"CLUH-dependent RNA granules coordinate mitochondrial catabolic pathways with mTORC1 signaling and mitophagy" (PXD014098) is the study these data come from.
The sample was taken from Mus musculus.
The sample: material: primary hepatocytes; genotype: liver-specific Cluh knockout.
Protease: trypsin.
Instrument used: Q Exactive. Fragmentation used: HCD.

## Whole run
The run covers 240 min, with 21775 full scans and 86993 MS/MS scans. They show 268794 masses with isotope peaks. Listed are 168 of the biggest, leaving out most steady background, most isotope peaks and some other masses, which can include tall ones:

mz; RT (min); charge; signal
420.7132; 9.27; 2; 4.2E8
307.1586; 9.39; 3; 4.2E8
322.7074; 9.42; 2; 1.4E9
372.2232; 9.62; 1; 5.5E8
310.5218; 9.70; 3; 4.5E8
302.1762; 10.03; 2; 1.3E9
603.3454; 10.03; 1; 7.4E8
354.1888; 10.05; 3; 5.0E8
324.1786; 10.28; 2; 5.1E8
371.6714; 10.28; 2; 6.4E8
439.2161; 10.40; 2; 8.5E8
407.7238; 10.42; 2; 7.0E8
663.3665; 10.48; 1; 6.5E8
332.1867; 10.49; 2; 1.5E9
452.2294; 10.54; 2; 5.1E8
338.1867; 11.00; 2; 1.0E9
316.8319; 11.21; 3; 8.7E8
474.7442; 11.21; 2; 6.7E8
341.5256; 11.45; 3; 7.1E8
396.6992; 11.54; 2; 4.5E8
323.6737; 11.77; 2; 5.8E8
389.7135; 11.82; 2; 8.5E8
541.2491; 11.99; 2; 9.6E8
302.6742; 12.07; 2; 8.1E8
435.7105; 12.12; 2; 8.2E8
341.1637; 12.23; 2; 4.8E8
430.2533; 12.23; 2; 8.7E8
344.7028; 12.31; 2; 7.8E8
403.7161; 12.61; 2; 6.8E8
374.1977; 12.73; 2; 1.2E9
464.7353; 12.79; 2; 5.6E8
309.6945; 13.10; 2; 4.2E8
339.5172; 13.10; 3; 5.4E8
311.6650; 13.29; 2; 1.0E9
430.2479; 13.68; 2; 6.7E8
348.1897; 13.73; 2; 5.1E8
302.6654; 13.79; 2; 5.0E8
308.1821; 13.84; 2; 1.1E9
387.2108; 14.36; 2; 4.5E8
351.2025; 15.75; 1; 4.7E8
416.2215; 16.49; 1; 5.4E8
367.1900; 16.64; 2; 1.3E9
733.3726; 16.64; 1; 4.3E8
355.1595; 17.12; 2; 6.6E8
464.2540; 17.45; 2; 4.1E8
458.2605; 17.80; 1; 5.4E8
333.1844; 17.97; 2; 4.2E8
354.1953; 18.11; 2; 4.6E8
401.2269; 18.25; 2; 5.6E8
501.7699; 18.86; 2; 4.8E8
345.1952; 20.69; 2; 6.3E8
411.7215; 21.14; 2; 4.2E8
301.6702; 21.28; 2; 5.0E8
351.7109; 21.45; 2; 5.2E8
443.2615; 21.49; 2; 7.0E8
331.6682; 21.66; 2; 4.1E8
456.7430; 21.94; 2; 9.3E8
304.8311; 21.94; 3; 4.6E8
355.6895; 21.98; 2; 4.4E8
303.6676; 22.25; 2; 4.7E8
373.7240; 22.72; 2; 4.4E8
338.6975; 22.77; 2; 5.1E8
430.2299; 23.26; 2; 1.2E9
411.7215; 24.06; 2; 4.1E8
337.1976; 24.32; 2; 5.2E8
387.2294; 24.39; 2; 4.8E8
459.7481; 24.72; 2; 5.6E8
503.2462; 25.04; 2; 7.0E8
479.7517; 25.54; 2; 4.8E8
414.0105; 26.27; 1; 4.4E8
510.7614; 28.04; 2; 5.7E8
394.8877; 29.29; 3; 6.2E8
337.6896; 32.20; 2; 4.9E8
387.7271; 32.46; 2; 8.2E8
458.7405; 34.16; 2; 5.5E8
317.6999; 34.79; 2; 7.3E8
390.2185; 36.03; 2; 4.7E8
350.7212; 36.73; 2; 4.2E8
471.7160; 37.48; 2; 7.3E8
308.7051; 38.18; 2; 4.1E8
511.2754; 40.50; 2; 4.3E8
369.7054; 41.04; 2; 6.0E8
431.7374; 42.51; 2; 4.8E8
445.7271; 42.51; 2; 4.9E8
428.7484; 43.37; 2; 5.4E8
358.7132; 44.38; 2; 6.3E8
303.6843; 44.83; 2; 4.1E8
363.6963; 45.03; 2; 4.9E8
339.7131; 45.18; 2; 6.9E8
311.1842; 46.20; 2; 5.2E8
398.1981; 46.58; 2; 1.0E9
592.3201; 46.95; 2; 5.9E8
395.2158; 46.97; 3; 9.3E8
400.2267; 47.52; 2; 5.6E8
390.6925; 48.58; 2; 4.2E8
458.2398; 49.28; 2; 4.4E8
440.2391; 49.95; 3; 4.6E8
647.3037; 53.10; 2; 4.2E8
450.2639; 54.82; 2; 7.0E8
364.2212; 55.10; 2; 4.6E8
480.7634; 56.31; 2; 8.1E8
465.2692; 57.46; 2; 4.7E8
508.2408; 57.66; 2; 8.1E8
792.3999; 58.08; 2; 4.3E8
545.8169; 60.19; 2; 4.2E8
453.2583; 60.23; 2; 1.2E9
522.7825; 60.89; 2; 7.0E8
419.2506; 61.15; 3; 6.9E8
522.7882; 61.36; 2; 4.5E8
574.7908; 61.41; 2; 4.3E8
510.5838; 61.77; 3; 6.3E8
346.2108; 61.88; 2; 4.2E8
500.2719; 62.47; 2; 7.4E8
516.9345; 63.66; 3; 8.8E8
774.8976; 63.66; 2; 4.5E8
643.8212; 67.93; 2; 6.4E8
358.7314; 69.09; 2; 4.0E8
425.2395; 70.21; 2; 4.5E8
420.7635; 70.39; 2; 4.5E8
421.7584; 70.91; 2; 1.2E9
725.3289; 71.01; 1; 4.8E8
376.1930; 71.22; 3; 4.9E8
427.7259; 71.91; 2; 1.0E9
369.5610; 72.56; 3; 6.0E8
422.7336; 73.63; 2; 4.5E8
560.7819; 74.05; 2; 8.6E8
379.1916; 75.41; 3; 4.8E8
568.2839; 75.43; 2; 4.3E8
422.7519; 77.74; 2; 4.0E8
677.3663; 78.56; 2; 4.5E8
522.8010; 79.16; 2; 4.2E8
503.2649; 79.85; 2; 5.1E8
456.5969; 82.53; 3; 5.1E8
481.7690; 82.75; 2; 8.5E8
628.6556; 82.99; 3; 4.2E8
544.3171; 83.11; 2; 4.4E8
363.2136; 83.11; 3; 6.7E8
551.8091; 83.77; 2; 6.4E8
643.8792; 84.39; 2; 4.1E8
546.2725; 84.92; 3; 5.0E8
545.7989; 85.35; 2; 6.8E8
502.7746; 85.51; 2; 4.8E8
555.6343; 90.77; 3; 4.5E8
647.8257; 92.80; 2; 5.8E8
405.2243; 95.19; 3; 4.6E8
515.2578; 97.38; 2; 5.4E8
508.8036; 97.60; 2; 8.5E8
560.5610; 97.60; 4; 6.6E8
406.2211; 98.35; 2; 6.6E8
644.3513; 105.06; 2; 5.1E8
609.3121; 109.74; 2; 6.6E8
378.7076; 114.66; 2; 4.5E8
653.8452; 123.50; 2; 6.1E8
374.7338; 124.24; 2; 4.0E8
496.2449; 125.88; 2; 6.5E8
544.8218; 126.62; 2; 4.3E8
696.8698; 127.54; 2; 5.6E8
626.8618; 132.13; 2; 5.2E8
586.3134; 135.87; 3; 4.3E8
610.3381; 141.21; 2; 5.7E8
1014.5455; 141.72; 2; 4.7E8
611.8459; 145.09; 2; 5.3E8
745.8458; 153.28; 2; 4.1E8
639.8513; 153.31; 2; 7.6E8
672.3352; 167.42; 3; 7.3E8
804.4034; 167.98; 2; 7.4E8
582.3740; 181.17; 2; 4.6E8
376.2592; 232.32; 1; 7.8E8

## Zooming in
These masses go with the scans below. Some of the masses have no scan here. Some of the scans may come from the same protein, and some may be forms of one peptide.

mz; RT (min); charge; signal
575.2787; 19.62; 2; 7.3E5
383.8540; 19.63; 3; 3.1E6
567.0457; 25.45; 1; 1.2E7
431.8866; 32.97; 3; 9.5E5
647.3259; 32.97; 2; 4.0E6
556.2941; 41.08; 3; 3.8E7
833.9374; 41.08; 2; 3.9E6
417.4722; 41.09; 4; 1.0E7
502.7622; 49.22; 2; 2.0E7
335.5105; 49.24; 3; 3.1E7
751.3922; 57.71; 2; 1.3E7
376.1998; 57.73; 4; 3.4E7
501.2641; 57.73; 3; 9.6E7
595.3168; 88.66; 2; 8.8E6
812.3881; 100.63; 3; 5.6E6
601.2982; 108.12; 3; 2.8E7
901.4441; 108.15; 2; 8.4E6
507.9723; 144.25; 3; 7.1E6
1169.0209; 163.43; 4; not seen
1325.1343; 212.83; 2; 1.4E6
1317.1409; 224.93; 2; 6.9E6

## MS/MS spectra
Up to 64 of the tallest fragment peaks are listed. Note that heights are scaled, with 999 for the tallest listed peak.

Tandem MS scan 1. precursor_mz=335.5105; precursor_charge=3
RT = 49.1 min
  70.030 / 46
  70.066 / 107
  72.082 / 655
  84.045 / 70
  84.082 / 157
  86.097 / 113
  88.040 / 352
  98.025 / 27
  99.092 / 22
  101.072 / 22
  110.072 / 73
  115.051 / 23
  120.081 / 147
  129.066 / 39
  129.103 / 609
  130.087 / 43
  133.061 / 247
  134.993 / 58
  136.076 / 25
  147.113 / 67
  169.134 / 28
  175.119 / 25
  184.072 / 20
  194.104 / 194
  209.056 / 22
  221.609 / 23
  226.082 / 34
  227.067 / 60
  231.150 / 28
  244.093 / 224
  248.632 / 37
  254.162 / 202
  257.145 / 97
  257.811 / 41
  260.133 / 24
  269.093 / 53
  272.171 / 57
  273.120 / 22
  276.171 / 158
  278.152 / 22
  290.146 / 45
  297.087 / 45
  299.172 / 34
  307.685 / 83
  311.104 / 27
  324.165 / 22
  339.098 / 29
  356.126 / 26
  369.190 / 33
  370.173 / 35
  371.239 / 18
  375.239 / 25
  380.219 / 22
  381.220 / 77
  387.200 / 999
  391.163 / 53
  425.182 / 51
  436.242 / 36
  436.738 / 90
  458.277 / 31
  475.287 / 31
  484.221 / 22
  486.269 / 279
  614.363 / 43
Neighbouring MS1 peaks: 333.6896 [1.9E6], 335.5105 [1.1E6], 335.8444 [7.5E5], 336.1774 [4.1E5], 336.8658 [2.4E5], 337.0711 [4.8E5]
Best match: DQFKVPRD
Confidence: confident, 99%
Other contenders: -
Source protein: Hydroxyacylglutathione hydrolase, mitochondrial (Hagh, Q99KB8)
Ion assignments: 387.200 y3, 72.082 imm(V), 88.040 a1, 486.269 y4, 244.093 b2, 254.162 internal PR, 194.104 y3 2+, 276.171 internal FK, 84.082 imm(K-NH3), 120.081 imm(F), 70.066 imm(P), 436.738 y7-NH3 2+, 307.685 y5 2+, 381.220 y6 2+, 84.045 imm(Q-NH3), 227.067 b2-NH3, 391.163 b3, 290.146 y2, 614.363 y5, 436.242 b7 2+, 370.173 y3-NH3, 299.172 y5-NH3 2+, 226.082 b2-H2O, 369.190 y3-H2O, 375.239 internal FKV, 260.133 b4 2+, 273.120 y2-NH3, 101.072 imm(Q)

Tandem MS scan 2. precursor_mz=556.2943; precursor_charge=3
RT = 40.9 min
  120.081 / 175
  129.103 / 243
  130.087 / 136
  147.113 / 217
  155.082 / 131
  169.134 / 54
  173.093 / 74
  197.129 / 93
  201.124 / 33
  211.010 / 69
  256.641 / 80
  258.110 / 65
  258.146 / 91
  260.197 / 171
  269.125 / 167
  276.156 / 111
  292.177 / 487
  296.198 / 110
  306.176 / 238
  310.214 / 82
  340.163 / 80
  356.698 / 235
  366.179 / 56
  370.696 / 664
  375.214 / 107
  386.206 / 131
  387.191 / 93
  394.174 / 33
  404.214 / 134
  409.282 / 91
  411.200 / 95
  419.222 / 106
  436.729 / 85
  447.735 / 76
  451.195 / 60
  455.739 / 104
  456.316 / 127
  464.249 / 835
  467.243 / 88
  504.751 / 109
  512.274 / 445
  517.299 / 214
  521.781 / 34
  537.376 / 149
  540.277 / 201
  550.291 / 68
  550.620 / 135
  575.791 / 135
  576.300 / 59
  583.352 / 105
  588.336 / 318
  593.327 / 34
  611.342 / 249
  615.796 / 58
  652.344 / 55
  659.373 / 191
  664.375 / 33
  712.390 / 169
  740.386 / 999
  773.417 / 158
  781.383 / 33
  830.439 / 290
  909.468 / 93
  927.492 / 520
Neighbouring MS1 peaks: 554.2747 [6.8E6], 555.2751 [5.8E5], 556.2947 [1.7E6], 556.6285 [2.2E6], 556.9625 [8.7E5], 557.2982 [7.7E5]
Best match: FARHVEPGNAAIQEK
Confidence: confident, 99%
Other contenders: -
Source protein: Hydroxyacylglutathione hydrolase, mitochondrial (Hagh, Q99KB8)
Ion assignments: 740.386 b6, 464.249 y9 2+, 370.696 b6 2+, 927.492 y9, 512.274 b4, 588.336 y5, 830.439 y8, 611.342 b5, 129.103 y1-H2O, 306.176 b5 2+, 147.113 y1, 517.299 y4, 540.277 b10 2+, 659.373 y6, 120.081 imm(F), 712.390 a6, 269.125 internal PGN, 773.417 y7, 130.087 y1-NH3, 550.620 prec-NH3 3+, 575.791 b11 2+, 404.214 y3, 386.206 y3-H2O, 155.082 internal PG, 276.156 y2, 504.751 b9 2+, 375.214 b3, 419.222 b7 2+, 583.352 a5, 455.739 y9-NH3 2+, 411.200 internal PGNAA, 387.191 y3-NH3, 258.146 y2-H2O, 340.163 internal PGNA, 256.641 b4 2+, 447.735 b8 2+, 550.291 prec-H2O 3+, 258.110 internal QE, 366.179 internal HVE, 593.327 b5-H2O

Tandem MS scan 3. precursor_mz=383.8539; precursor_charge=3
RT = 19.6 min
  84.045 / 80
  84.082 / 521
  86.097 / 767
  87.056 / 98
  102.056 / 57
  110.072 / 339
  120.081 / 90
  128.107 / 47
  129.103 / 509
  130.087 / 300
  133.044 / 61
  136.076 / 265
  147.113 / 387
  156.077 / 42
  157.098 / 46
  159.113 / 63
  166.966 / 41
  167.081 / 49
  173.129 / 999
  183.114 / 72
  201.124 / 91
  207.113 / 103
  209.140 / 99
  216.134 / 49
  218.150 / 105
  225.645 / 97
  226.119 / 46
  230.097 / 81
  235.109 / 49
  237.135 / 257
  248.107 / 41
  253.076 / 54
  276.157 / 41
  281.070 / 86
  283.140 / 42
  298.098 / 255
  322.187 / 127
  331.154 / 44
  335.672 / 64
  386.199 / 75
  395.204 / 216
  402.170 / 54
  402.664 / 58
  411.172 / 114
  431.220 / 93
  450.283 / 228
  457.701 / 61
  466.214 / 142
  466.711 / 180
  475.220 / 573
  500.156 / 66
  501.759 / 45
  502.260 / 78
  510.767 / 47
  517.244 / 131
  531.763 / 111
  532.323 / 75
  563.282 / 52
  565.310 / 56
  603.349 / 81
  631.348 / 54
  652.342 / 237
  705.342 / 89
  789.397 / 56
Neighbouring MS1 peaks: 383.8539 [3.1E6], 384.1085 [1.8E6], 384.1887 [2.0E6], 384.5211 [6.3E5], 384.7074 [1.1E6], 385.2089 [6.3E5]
Best match: SLC(+57.02)HSDFRK
Confidence: confident, 99%
Other contenders: -
Source protein: Hydroxyacylglutathione hydrolase, mitochondrial (Hagh, Q99KB8)
Ion assignments: 173.129 a2, 86.097 imm(L/I), 475.220 y7 2+, 84.082 imm(K-NH3), 129.103 y1-H2O, 147.113 y1, 110.072 imm(H), 130.087 y1-NH3, 298.098 internal C(+57.02)H, 652.342 y5, 450.283 y3, 395.204 y6 2+, 466.711 y7-NH3 2+, 466.214 y7-H2O 2+, 531.763 y8 2+, 225.645 y3 2+, 201.124 b2, 120.081 imm(F), 386.199 y6-H2O 2+, 183.114 b2-H2O, 500.156 internal C(+57.02)HSD, 133.044 imm(C(cam)), 565.310 y4, 789.397 y6

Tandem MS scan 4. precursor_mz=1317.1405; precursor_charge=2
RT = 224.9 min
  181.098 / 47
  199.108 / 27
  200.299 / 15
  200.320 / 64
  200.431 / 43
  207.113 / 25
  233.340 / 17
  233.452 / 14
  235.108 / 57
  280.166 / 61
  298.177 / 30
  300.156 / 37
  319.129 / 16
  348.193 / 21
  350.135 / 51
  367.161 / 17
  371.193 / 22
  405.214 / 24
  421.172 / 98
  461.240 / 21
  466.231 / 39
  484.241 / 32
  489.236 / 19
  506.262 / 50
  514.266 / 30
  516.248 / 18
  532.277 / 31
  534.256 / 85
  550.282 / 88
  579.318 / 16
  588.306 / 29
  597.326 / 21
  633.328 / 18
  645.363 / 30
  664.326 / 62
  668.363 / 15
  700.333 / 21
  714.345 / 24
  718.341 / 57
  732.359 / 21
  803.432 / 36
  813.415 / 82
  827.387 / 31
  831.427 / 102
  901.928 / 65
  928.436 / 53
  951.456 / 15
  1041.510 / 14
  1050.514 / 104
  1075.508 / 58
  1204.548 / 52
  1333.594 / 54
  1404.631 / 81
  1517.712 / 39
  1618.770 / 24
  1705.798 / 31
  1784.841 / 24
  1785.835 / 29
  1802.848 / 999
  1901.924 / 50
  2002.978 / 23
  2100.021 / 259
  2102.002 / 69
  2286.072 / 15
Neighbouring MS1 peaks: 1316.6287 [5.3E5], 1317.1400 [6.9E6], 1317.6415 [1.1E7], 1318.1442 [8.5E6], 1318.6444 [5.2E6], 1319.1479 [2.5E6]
Best match: YAIGEPTVPSTLAEEFTYNPFMR
Confidence: confident, 99%
Other contenders: -
Source protein: Hydroxyacylglutathione hydrolase, mitochondrial (Hagh, Q99KB8)
Ion assignments: 1802.848 y15, 2100.021 y18, 1050.514 y18 2+, 831.427 b8, 550.282 y4, 534.256 b5, 813.415 b8-H2O, 1404.631 y11, 901.928 y15 2+, 664.326 y5, 280.166 internal PTV-H2O, 1075.508 y8, 235.108 b2, 1333.594 y10, 928.436 y7, 1204.548 y9, 1901.924 y16, 506.262 a5, 181.098 internal PT-H2O, 1517.712 y12, 300.156 internal IGE, 803.432 a8, 827.387 y6, 298.177 internal PTV, 1785.835 y15-NH3, 199.108 internal PT, 207.113 a2, 1784.841 y15-H2O, 1618.770 y13, 714.345 b7-H2O, 405.214 b4, 2002.978 y17, 371.193 internal AIGE, 732.359 b7, 348.193 b3, 516.248 b5-H2O, 2286.072 y20, 951.456 y16 2+, 1041.510 y18-H2O 2+

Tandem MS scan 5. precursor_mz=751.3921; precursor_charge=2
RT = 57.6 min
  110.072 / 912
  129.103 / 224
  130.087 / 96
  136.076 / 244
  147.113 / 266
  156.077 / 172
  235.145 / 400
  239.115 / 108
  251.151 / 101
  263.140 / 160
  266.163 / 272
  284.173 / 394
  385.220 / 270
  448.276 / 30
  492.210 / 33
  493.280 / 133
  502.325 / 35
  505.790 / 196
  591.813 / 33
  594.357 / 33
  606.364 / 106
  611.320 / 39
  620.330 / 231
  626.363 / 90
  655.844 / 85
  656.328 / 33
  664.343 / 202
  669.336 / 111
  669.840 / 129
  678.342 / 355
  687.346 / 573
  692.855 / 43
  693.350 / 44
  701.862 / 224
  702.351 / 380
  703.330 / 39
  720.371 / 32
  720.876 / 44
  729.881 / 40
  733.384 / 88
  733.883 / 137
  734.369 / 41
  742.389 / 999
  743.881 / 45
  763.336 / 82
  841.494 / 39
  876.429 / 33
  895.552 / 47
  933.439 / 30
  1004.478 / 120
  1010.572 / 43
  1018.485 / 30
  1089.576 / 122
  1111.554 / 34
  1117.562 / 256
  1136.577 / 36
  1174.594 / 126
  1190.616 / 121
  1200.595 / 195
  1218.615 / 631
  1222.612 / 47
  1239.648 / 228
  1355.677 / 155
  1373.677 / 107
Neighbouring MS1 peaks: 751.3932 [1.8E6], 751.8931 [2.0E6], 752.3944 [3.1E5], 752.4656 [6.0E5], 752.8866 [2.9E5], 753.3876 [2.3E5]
Best match: VYGGDDRIGALTHK
Confidence: confident, 99%
Other contenders: -
Source protein: Hydroxyacylglutathione hydrolase, mitochondrial (Hagh, Q99KB8)
Ion assignments: 742.389 prec-H2O 2+, 110.072 imm(H), 1218.615 b12, 235.145 a2, 284.173 y2, 678.342 b13 2+, 266.163 y2-H2O, 385.220 y3, 147.113 y1, 1117.562 b11, 136.076 imm(Y), 620.330 y12 2+, 1239.648 y12, 701.862 y13 2+, 129.103 y1-H2O, 505.790 y9 2+, 1200.595 b12-H2O, 263.140 b2, 1355.677 b13, 669.840 b13-H2O 2+ isotope, 1089.576 a11, 1190.616 a12, 1004.478 b10, 669.336 b13-H2O 2+, 239.115 internal TH, 130.087 y1-NH3, 626.363 y6, 763.336 b7, 1222.612 y12-NH3, 895.552 y8, 693.350 y13-NH3 2+, 692.855 y13-H2O 2+, 1010.572 y9, 611.320 y12-H2O 2+, 492.210 b5, 876.429 b8, 591.813 y11 2+, 448.276 y8 2+, 933.439 b9

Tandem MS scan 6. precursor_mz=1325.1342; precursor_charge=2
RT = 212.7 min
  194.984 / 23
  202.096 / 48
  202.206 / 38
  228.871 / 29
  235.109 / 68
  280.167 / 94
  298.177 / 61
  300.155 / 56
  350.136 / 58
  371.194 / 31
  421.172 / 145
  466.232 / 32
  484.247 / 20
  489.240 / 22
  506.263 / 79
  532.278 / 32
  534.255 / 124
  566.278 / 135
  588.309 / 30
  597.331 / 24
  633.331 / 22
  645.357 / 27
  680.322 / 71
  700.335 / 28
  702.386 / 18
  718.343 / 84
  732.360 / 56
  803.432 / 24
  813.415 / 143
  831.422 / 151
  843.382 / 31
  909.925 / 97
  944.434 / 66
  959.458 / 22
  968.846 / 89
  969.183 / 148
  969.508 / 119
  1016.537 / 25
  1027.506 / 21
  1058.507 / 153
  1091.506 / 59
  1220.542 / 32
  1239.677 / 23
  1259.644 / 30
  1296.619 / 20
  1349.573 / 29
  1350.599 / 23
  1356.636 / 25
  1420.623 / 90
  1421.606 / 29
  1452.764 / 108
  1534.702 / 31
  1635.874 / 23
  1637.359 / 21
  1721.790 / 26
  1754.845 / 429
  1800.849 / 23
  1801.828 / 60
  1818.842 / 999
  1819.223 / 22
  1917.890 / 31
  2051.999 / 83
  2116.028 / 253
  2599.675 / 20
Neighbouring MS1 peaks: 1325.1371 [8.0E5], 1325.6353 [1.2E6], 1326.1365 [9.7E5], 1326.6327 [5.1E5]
Against scan 4, the neutral mass is about 15.99 Da heavier. Recurring here: scan 4's b2, b5, b7 and b8. Shifted by that mass: scan 4's y4 to 566.278, y5 to 680.322, y6 to 843.382, y7 to 944.434, y8 to 1091.506.
Best match: YAIGEPTVPSTLAEEFTYNPFM(+15.99)R
Confidence: confident, 99%
Other contenders: -
Source protein: Hydroxyacylglutathione hydrolase, mitochondrial (Hagh, Q99KB8)
Ion assignments: 1818.842 y15, 1754.845 y15-CH4SO, 2116.028 y18, 1058.507 y18 2+, 831.422 b8, 813.415 b8-H2O, 566.278 y4, 534.255 b5, 909.925 y15 2+, 280.167 internal PTV-H2O, 1420.623 y11, 506.263 a5, 680.322 y5, 235.109 b2, 944.434 y7, 298.177 internal PTV, 1801.828 y15-NH3, 1091.506 y8, 300.155 internal IGE, 732.360 b7, 1220.542 y9, 843.382 y6, 371.194 internal AIGE, 1917.890 y16, 1349.573 y10, 1721.790 y14, 803.432 a8, 1800.849 y15-H2O, 959.458 y16 2+, 1027.506 y8-CH4SO

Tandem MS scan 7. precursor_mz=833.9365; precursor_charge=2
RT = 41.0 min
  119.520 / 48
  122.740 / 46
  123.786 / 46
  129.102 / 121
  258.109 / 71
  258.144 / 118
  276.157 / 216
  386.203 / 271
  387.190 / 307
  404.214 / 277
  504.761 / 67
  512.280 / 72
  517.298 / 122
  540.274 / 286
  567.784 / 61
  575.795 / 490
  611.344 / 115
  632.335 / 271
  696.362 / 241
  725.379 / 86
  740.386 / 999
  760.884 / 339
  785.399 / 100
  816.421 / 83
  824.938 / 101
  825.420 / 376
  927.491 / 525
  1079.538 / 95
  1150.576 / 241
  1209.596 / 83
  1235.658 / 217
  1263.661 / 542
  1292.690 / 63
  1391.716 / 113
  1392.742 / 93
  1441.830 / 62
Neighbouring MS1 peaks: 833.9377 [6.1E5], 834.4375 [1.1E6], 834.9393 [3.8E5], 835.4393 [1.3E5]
Same neutral mass as scan 2, in a different charge state and at about the same time. Recurring here: scan 2's b6, b9 2+, b10 2+, b11 2+, y2, y3, y4 and y9.
Best match: FARHVEPGNAAIQEK
Confidence: confident, 99%
Other contenders: -
Source protein: Hydroxyacylglutathione hydrolase, mitochondrial (Hagh, Q99KB8)
Ion assignments: 740.386 b6, 1263.661 b12, 927.491 y9, 575.795 b11 2+, 825.420 prec-NH3 2+, 760.884 b14 2+, 387.190 y3-NH3, 540.274 b10 2+, 404.214 y3, 632.335 b12 2+, 386.203 y3-H2O, 696.362 b13 2+, 1150.576 b11, 276.157 y2, 517.298 y4, 129.102 y1-H2O, 258.144 y2-H2O, 611.344 b5, 1391.716 b13, 824.938 prec-H2O 2+, 1079.538 b10, 512.280 b4, 258.109 internal QE, 504.761 b9 2+

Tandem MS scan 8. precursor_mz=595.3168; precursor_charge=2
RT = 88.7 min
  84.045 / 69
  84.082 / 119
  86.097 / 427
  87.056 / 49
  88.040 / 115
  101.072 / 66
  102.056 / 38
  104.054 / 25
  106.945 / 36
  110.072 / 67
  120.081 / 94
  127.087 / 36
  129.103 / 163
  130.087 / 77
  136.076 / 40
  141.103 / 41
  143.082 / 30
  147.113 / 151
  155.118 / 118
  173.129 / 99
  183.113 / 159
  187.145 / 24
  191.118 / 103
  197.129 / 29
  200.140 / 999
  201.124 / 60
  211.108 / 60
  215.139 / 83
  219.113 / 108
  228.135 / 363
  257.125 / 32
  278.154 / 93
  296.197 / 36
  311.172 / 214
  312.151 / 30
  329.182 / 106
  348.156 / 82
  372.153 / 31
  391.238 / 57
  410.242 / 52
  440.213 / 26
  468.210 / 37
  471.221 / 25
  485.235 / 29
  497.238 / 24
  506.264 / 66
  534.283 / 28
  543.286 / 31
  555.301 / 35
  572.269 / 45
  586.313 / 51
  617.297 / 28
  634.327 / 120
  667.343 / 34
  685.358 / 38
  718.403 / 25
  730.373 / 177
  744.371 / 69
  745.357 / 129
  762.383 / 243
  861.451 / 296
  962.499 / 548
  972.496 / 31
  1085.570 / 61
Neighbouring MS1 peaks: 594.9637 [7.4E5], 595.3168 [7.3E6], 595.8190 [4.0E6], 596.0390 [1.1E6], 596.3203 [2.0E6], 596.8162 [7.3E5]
Best match: NLTVQQDIMK
Confidence: confident, 99%
Other contenders: -
Source protein: Hydroxyacylglutathione hydrolase, mitochondrial (Hagh, Q99KB8)
Ion assignments: 200.140 a2, 962.499 y8, 86.097 imm(L/I), 228.135 b2, 861.451 y7, 762.383 y6, 311.172 b3-H2O, 129.103 y1-H2O, 183.113 internal TV-H2O, 147.113 y1, 745.357 y6-NH3, 634.327 y5, 84.082 imm(K-NH3), 88.040 imm(D), 329.182 b3, 173.129 internal TV-CO, 278.154 y2, 215.139 internal LT, 130.087 y1-NH3, 744.371 y6-H2O, 84.045 imm(Q-NH3), 101.072 imm(Q), 506.264 y4, 211.108 b2-NH3, 201.124 internal TV, 391.238 y3, 410.242 b4-H2O, 586.313 prec-H2O 2+, 87.056 a1, 667.343 b6-NH3, 257.125 internal QQ, 372.153 internal QQD, 197.129 internal LT-H2O, 485.235 internal QQDI, 617.297 y5-NH3, 471.221 internal VQQD, 104.054 imm(M), 187.145 internal LT-CO

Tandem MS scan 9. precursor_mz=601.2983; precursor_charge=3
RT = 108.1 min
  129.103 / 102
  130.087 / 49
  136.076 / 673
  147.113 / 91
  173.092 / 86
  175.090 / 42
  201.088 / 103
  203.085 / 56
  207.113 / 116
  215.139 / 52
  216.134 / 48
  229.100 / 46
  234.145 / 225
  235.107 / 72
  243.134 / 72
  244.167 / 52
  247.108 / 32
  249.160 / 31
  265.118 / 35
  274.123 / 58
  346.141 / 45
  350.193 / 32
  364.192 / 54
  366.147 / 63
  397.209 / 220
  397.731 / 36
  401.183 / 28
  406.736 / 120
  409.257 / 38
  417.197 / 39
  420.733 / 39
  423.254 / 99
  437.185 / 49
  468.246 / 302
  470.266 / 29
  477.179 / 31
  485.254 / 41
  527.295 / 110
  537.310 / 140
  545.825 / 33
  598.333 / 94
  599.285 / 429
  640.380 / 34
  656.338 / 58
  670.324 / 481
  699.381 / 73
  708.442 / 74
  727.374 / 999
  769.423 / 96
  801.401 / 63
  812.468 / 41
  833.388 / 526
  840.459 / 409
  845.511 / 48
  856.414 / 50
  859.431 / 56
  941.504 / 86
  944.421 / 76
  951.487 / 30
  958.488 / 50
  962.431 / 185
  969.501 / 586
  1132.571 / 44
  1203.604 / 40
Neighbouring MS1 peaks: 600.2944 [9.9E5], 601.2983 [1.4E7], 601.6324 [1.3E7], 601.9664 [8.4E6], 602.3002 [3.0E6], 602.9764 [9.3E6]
Best match: AELRGAEIEYAMAYSK
Confidence: confident, 99%
Other contenders: -
Source protein: Myeloid-derived growth factor (Mydgf, Q9CPT4)
Ion assignments: 727.374 b7, 136.076 imm(Y), 969.501 b9, 833.388 y7, 670.324 y6, 599.285 y5, 840.459 b8, 468.246 y4, 234.145 y2, 397.209 y3, 962.431 y8, 207.113 internal YA-CO, 527.295 b5, 201.088 b2, 129.103 y1-H2O, 598.333 b6, 147.113 y1, 173.092 a2, 941.504 a9, 944.421 y8-H2O, 699.381 a7, 235.107 internal YA, 243.134 internal EL, 801.401 y14 2+, 366.147 internal YAM, 274.123 internal AMA, 203.085 internal AM, 364.192 b7 2+, 215.139 internal EL-CO, 437.185 internal YAMA, 130.087 y1-NH3, 216.134 y2-H2O, 1132.571 b10, 175.090 internal AM-CO, 812.468 a8, 485.254 b9 2+, 1203.604 b11, 420.733 b8 2+, 417.197 y7 2+, 951.487 b9-H2O

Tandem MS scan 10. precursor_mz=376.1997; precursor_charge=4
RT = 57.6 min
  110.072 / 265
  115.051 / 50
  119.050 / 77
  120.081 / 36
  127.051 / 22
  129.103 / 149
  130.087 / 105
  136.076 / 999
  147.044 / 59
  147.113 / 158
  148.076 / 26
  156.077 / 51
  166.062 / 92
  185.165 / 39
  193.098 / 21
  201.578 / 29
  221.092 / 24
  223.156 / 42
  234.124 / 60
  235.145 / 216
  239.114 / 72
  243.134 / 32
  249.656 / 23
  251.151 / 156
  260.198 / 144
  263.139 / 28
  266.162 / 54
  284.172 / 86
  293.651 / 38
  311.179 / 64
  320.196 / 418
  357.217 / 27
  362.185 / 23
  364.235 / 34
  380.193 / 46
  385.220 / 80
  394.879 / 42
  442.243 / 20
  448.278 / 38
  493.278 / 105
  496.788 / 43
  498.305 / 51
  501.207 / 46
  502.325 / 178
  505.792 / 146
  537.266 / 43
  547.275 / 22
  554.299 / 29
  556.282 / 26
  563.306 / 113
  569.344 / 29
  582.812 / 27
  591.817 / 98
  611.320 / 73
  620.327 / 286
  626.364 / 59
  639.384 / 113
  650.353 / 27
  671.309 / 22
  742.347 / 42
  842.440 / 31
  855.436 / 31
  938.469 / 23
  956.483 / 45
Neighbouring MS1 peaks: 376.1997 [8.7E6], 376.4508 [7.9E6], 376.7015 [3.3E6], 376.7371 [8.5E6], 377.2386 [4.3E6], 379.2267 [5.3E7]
The same neutral mass as scan 5, at another charge and at about the same time. Recurring here: scan 5's y1, y2, y3, y6, y8 2+, y9 2+, y11 2+ and y12 2+.
Best match: VYGGDDRIGALTHK
Confidence: confident, 99%
Other contenders: -
Source protein: Hydroxyacylglutathione hydrolase, mitochondrial (Hagh, Q99KB8)
Ion assignments: 136.076 imm(Y), 620.327 y12 2+, 110.072 imm(H), 235.145 a2, 147.113 y1, 129.103 y1-H2O, 505.792 y9 2+, 563.306 y10 2+, 130.087 y1-NH3, 591.817 y11 2+, 284.172 y2, 385.220 y3, 611.320 y12-H2O 2+, 239.114 internal TH, 626.364 y6, 266.162 y2-H2O, 498.305 y4, 115.051 internal GG, 496.788 y9-H2O 2+, 394.879 y11 3+, 448.278 y8 2+, 569.344 y5, 554.299 y10-H2O 2+, 263.139 b2, 582.812 y11-H2O 2+, 221.092 internal YG, 249.656 y4 2+, 193.098 internal YG-CO, 442.243 internal DRIG

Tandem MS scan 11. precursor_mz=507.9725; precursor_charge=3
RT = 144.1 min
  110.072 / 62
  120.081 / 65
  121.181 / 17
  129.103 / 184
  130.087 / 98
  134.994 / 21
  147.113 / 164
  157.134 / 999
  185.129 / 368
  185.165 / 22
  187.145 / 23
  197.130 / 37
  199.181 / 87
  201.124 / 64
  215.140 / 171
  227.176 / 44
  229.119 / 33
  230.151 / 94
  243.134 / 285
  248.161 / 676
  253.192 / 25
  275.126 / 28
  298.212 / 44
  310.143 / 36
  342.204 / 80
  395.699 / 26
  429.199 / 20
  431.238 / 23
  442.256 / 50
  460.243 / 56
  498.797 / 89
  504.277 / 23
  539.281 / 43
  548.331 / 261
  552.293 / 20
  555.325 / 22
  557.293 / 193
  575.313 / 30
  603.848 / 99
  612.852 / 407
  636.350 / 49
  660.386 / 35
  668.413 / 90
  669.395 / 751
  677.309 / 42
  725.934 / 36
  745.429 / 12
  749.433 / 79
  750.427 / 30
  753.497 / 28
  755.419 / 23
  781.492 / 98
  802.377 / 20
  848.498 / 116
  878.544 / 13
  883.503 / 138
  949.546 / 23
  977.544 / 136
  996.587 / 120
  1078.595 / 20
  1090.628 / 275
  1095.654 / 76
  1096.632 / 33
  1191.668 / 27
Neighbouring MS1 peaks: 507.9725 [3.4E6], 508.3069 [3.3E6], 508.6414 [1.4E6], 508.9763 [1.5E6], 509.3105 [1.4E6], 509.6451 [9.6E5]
Best match: ALLEVLGRLPPDTK
Confidence: confident, 99%
Other contenders: -
Source protein: Hydroxyacylglutathione hydrolase, mitochondrial (Hagh, Q99KB8)
Ion assignments: 157.134 a2, 669.395 y12 2+, 248.161 y2, 612.852 y11 2+, 185.129 b2, 243.134 internal LE, 548.331 y10 2+, 557.293 y5, 129.103 y1-H2O, 215.140 internal LE-CO, 147.113 y1, 883.503 y8, 996.587 y9, 603.848 y11-H2O 2+, 130.087 y1-NH3, 230.151 y2-H2O, 498.797 y9 2+, 199.181 internal LL-CO, 342.204 internal LEV, 1095.654 y10, 201.124 internal EV-CO, 460.243 y4, 442.256 y8 2+, 298.212 b3, 227.176 internal LL, 539.281 y5-H2O, 725.934 y13 2+, 310.143 internal PPD, 660.386 y12-H2O 2+, 229.119 internal EV

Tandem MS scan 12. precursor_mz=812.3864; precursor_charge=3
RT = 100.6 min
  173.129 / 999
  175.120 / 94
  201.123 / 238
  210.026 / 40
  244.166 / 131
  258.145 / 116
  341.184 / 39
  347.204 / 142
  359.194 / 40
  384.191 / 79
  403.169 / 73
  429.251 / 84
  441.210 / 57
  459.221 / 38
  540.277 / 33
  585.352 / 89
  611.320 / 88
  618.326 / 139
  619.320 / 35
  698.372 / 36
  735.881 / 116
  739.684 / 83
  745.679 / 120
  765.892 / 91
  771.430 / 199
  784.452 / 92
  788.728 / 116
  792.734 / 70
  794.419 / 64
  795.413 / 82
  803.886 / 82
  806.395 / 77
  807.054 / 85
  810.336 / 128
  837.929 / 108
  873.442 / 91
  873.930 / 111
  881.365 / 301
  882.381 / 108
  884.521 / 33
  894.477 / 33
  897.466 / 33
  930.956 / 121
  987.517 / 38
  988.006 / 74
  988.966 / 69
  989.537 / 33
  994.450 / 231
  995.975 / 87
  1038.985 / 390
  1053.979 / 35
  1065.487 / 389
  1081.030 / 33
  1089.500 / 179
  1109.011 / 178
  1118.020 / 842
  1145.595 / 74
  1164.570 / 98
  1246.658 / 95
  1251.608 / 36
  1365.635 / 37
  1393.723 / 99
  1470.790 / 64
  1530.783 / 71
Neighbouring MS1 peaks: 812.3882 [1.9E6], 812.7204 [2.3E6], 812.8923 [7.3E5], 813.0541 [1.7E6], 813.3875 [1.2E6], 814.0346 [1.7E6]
Best match: SLGTSEDSQHFTC(+57.02)TIWRPQGK
Confidence: confident, 99%
Other contenders: -
Source protein: Myeloid-derived growth factor (Mydgf, Q9CPT4)
Ion assignments: 173.129 a2, 1118.020 y19 2+, 1038.985 y17 2+, 201.123 b2, 771.430 y6, 1089.500 y18 2+, 1109.011 y19-H2O 2+, 930.956 y15 2+, 258.145 b3, 1393.723 y11, 1246.658 y10, 873.442 y14 2+, 765.892 y12 2+, 585.352 y5, 429.251 y4, 806.395 prec-H2O 3+, 1145.595 y9, 1530.783 y12, 359.194 b4, 341.184 b4-H2O, 884.521 y7

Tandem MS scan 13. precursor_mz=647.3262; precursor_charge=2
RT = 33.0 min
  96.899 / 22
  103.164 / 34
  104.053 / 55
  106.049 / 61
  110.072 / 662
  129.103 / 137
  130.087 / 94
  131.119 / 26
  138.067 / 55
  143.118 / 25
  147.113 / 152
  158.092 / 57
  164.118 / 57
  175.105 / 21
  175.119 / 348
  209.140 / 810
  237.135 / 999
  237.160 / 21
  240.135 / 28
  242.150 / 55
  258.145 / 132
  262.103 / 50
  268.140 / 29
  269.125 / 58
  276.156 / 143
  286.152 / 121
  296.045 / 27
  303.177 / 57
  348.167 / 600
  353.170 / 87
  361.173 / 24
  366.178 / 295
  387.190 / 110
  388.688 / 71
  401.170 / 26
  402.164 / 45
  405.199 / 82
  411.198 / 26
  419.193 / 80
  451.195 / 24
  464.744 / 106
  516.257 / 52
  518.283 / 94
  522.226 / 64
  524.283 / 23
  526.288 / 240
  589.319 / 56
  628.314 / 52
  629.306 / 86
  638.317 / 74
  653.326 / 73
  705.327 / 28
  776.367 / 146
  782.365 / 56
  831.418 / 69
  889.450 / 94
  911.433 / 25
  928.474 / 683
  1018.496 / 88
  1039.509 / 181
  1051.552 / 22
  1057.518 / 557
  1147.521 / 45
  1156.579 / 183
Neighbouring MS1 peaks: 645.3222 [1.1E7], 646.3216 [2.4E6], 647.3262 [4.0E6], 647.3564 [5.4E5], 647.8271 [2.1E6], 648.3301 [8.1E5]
Best match: HVEPGNAAIQ(+0.98)EK
Confidence: confident, 99%
Other contenders: -
Source protein: Hydroxyacylglutathione hydrolase, mitochondrial (Hagh, Q99KB8)
Ion assignments: 237.135 b2, 209.140 a2, 928.474 y9, 110.072 imm(H), 348.167 b3-H2O, 1057.518 y10, 366.178 b3, 1156.579 y11, 1039.509 y10-H2O, 147.113 y1, 776.367 b8, 276.156 y2, 129.103 y1-H2O, 258.145 y2-H2O, 387.190 y3-H2O, 464.744 y9 2+, 889.450 b9, 518.283 y4, 130.087 y1-NH3, 1018.496 b10, 353.170 b7 2+, 405.199 y3, 638.317 prec-H2O 2+, 388.688 b8 2+, 831.418 y8, 269.125 internal PGN, 589.319 y5, 705.327 b7, 411.198 internal PGNAA, 524.283 internal PGNAAI

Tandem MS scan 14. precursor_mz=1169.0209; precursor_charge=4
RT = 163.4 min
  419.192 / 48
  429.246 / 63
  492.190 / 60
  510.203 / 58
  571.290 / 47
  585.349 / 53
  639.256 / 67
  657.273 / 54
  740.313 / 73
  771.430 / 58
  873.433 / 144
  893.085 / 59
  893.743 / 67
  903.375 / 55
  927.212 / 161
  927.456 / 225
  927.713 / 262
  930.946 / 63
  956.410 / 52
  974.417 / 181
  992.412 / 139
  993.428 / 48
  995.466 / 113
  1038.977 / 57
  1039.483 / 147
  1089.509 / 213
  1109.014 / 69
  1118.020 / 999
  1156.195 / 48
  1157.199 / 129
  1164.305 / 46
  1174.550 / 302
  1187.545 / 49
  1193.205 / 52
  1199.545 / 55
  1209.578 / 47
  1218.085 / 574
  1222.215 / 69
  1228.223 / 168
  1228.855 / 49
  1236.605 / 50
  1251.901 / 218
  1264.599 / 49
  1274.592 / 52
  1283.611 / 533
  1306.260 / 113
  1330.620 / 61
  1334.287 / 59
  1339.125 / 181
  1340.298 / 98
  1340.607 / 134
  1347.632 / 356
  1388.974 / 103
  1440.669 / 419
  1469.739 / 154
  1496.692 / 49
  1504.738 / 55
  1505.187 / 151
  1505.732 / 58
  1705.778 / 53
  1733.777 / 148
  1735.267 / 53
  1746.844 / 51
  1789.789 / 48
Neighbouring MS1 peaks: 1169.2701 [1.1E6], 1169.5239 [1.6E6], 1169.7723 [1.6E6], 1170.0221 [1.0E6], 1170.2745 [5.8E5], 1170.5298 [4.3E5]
Compared with scan 12, the neutral mass is about 2237.92 Da heavier. Shared peaks include scan 12's y4, y5, y6, y14 2+, y15 2+, y17 2+, y18 2+ and y19 2+.
Best match: FTC(+57.02)TFTYASQGGTNEQWQMSLGTSEDSQHFTC(+57.02)TIWRPQGK
Confidence: probable, 90%
Other contenders: -
Source protein: Myeloid-derived growth factor (Mydgf, Q9CPT4)
Ion assignments: 1118.020 y19 2+, 1218.085 y21 2+, 1283.611 y22 2+, 1440.669 y24 2+, 1347.632 y23 2+, 1174.550 y20 2+, 1089.509 y18 2+, 1339.125 y23-NH3 2+, 974.417 b8-H2O, 1733.777 y30 2+, 873.433 y14 2+, 992.412 b8, 995.466 y16 2+, 740.313 b6-H2O, 1109.014 y19-H2O 2+, 639.256 b5-H2O, 429.246 y4, 930.946 y15 2+, 492.190 b4-H2O, 510.203 b4, 771.430 y6, 1038.977 y17 2+, 903.375 b7-H2O, 657.273 b5, 585.349 y5, 1274.592 y22-H2O 2+, 1156.195 y30 3+, 1209.578 y21-NH3 2+

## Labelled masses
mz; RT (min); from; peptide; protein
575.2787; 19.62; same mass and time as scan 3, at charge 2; SLC(+57.02)HSDFRK; Hagh
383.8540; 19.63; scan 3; SLC(+57.02)HSDFRK; Hagh
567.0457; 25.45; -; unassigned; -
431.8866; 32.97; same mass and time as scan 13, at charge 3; HVEPGNAAIQ(+0.98)EK; Hagh
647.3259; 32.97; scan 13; HVEPGNAAIQ(+0.98)EK; Hagh
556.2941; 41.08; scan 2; FARHVEPGNAAIQEK; Hagh
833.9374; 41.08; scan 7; FARHVEPGNAAIQEK; Hagh
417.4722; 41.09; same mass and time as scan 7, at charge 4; FARHVEPGNAAIQEK; Hagh
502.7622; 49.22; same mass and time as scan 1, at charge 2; DQFKVPRD; Hagh
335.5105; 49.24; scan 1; DQFKVPRD; Hagh
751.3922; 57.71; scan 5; VYGGDDRIGALTHK; Hagh
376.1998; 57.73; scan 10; VYGGDDRIGALTHK; Hagh
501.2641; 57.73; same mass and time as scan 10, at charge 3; VYGGDDRIGALTHK; Hagh
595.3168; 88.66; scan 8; NLTVQQDIMK; Hagh
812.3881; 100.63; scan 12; SLGTSEDSQHFTC(+57.02)TIWRPQGK; Mydgf
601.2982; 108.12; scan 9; AELRGAEIEYAMAYSK; Mydgf
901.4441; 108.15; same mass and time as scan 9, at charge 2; AELRGAEIEYAMAYSK; Mydgf
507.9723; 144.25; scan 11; ALLEVLGRLPPDTK; Hagh
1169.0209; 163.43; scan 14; FTC(+57.02)TFTYASQGGTNEQWQMSLGTSEDSQHFTC(+57.02)TIWRPQGK; Mydgf
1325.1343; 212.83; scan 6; YAIGEPTVPSTLAEEFTYNPFM(+15.99)R; Hagh
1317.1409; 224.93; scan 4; YAIGEPTVPSTLAEEFTYNPFMR; Hagh

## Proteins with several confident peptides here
- Scans 1, 2, 3, 4, 5, 6, 7, 8, 10, 11 and 13: 8 peptides of Hydroxyacylglutathione hydrolase, mitochondrial (Hagh, Q99KB8). These scans cover residues 33-51, 124-137, 204-217, 231-245, 253-275 and 302-309 of its 309 residues.
- Scans 9, 12 and 14: 3 peptides of Myeloid-derived growth factor (Mydgf, Q9CPT4). These scans cover residues 54-93 and 103-118 of its 166 residues.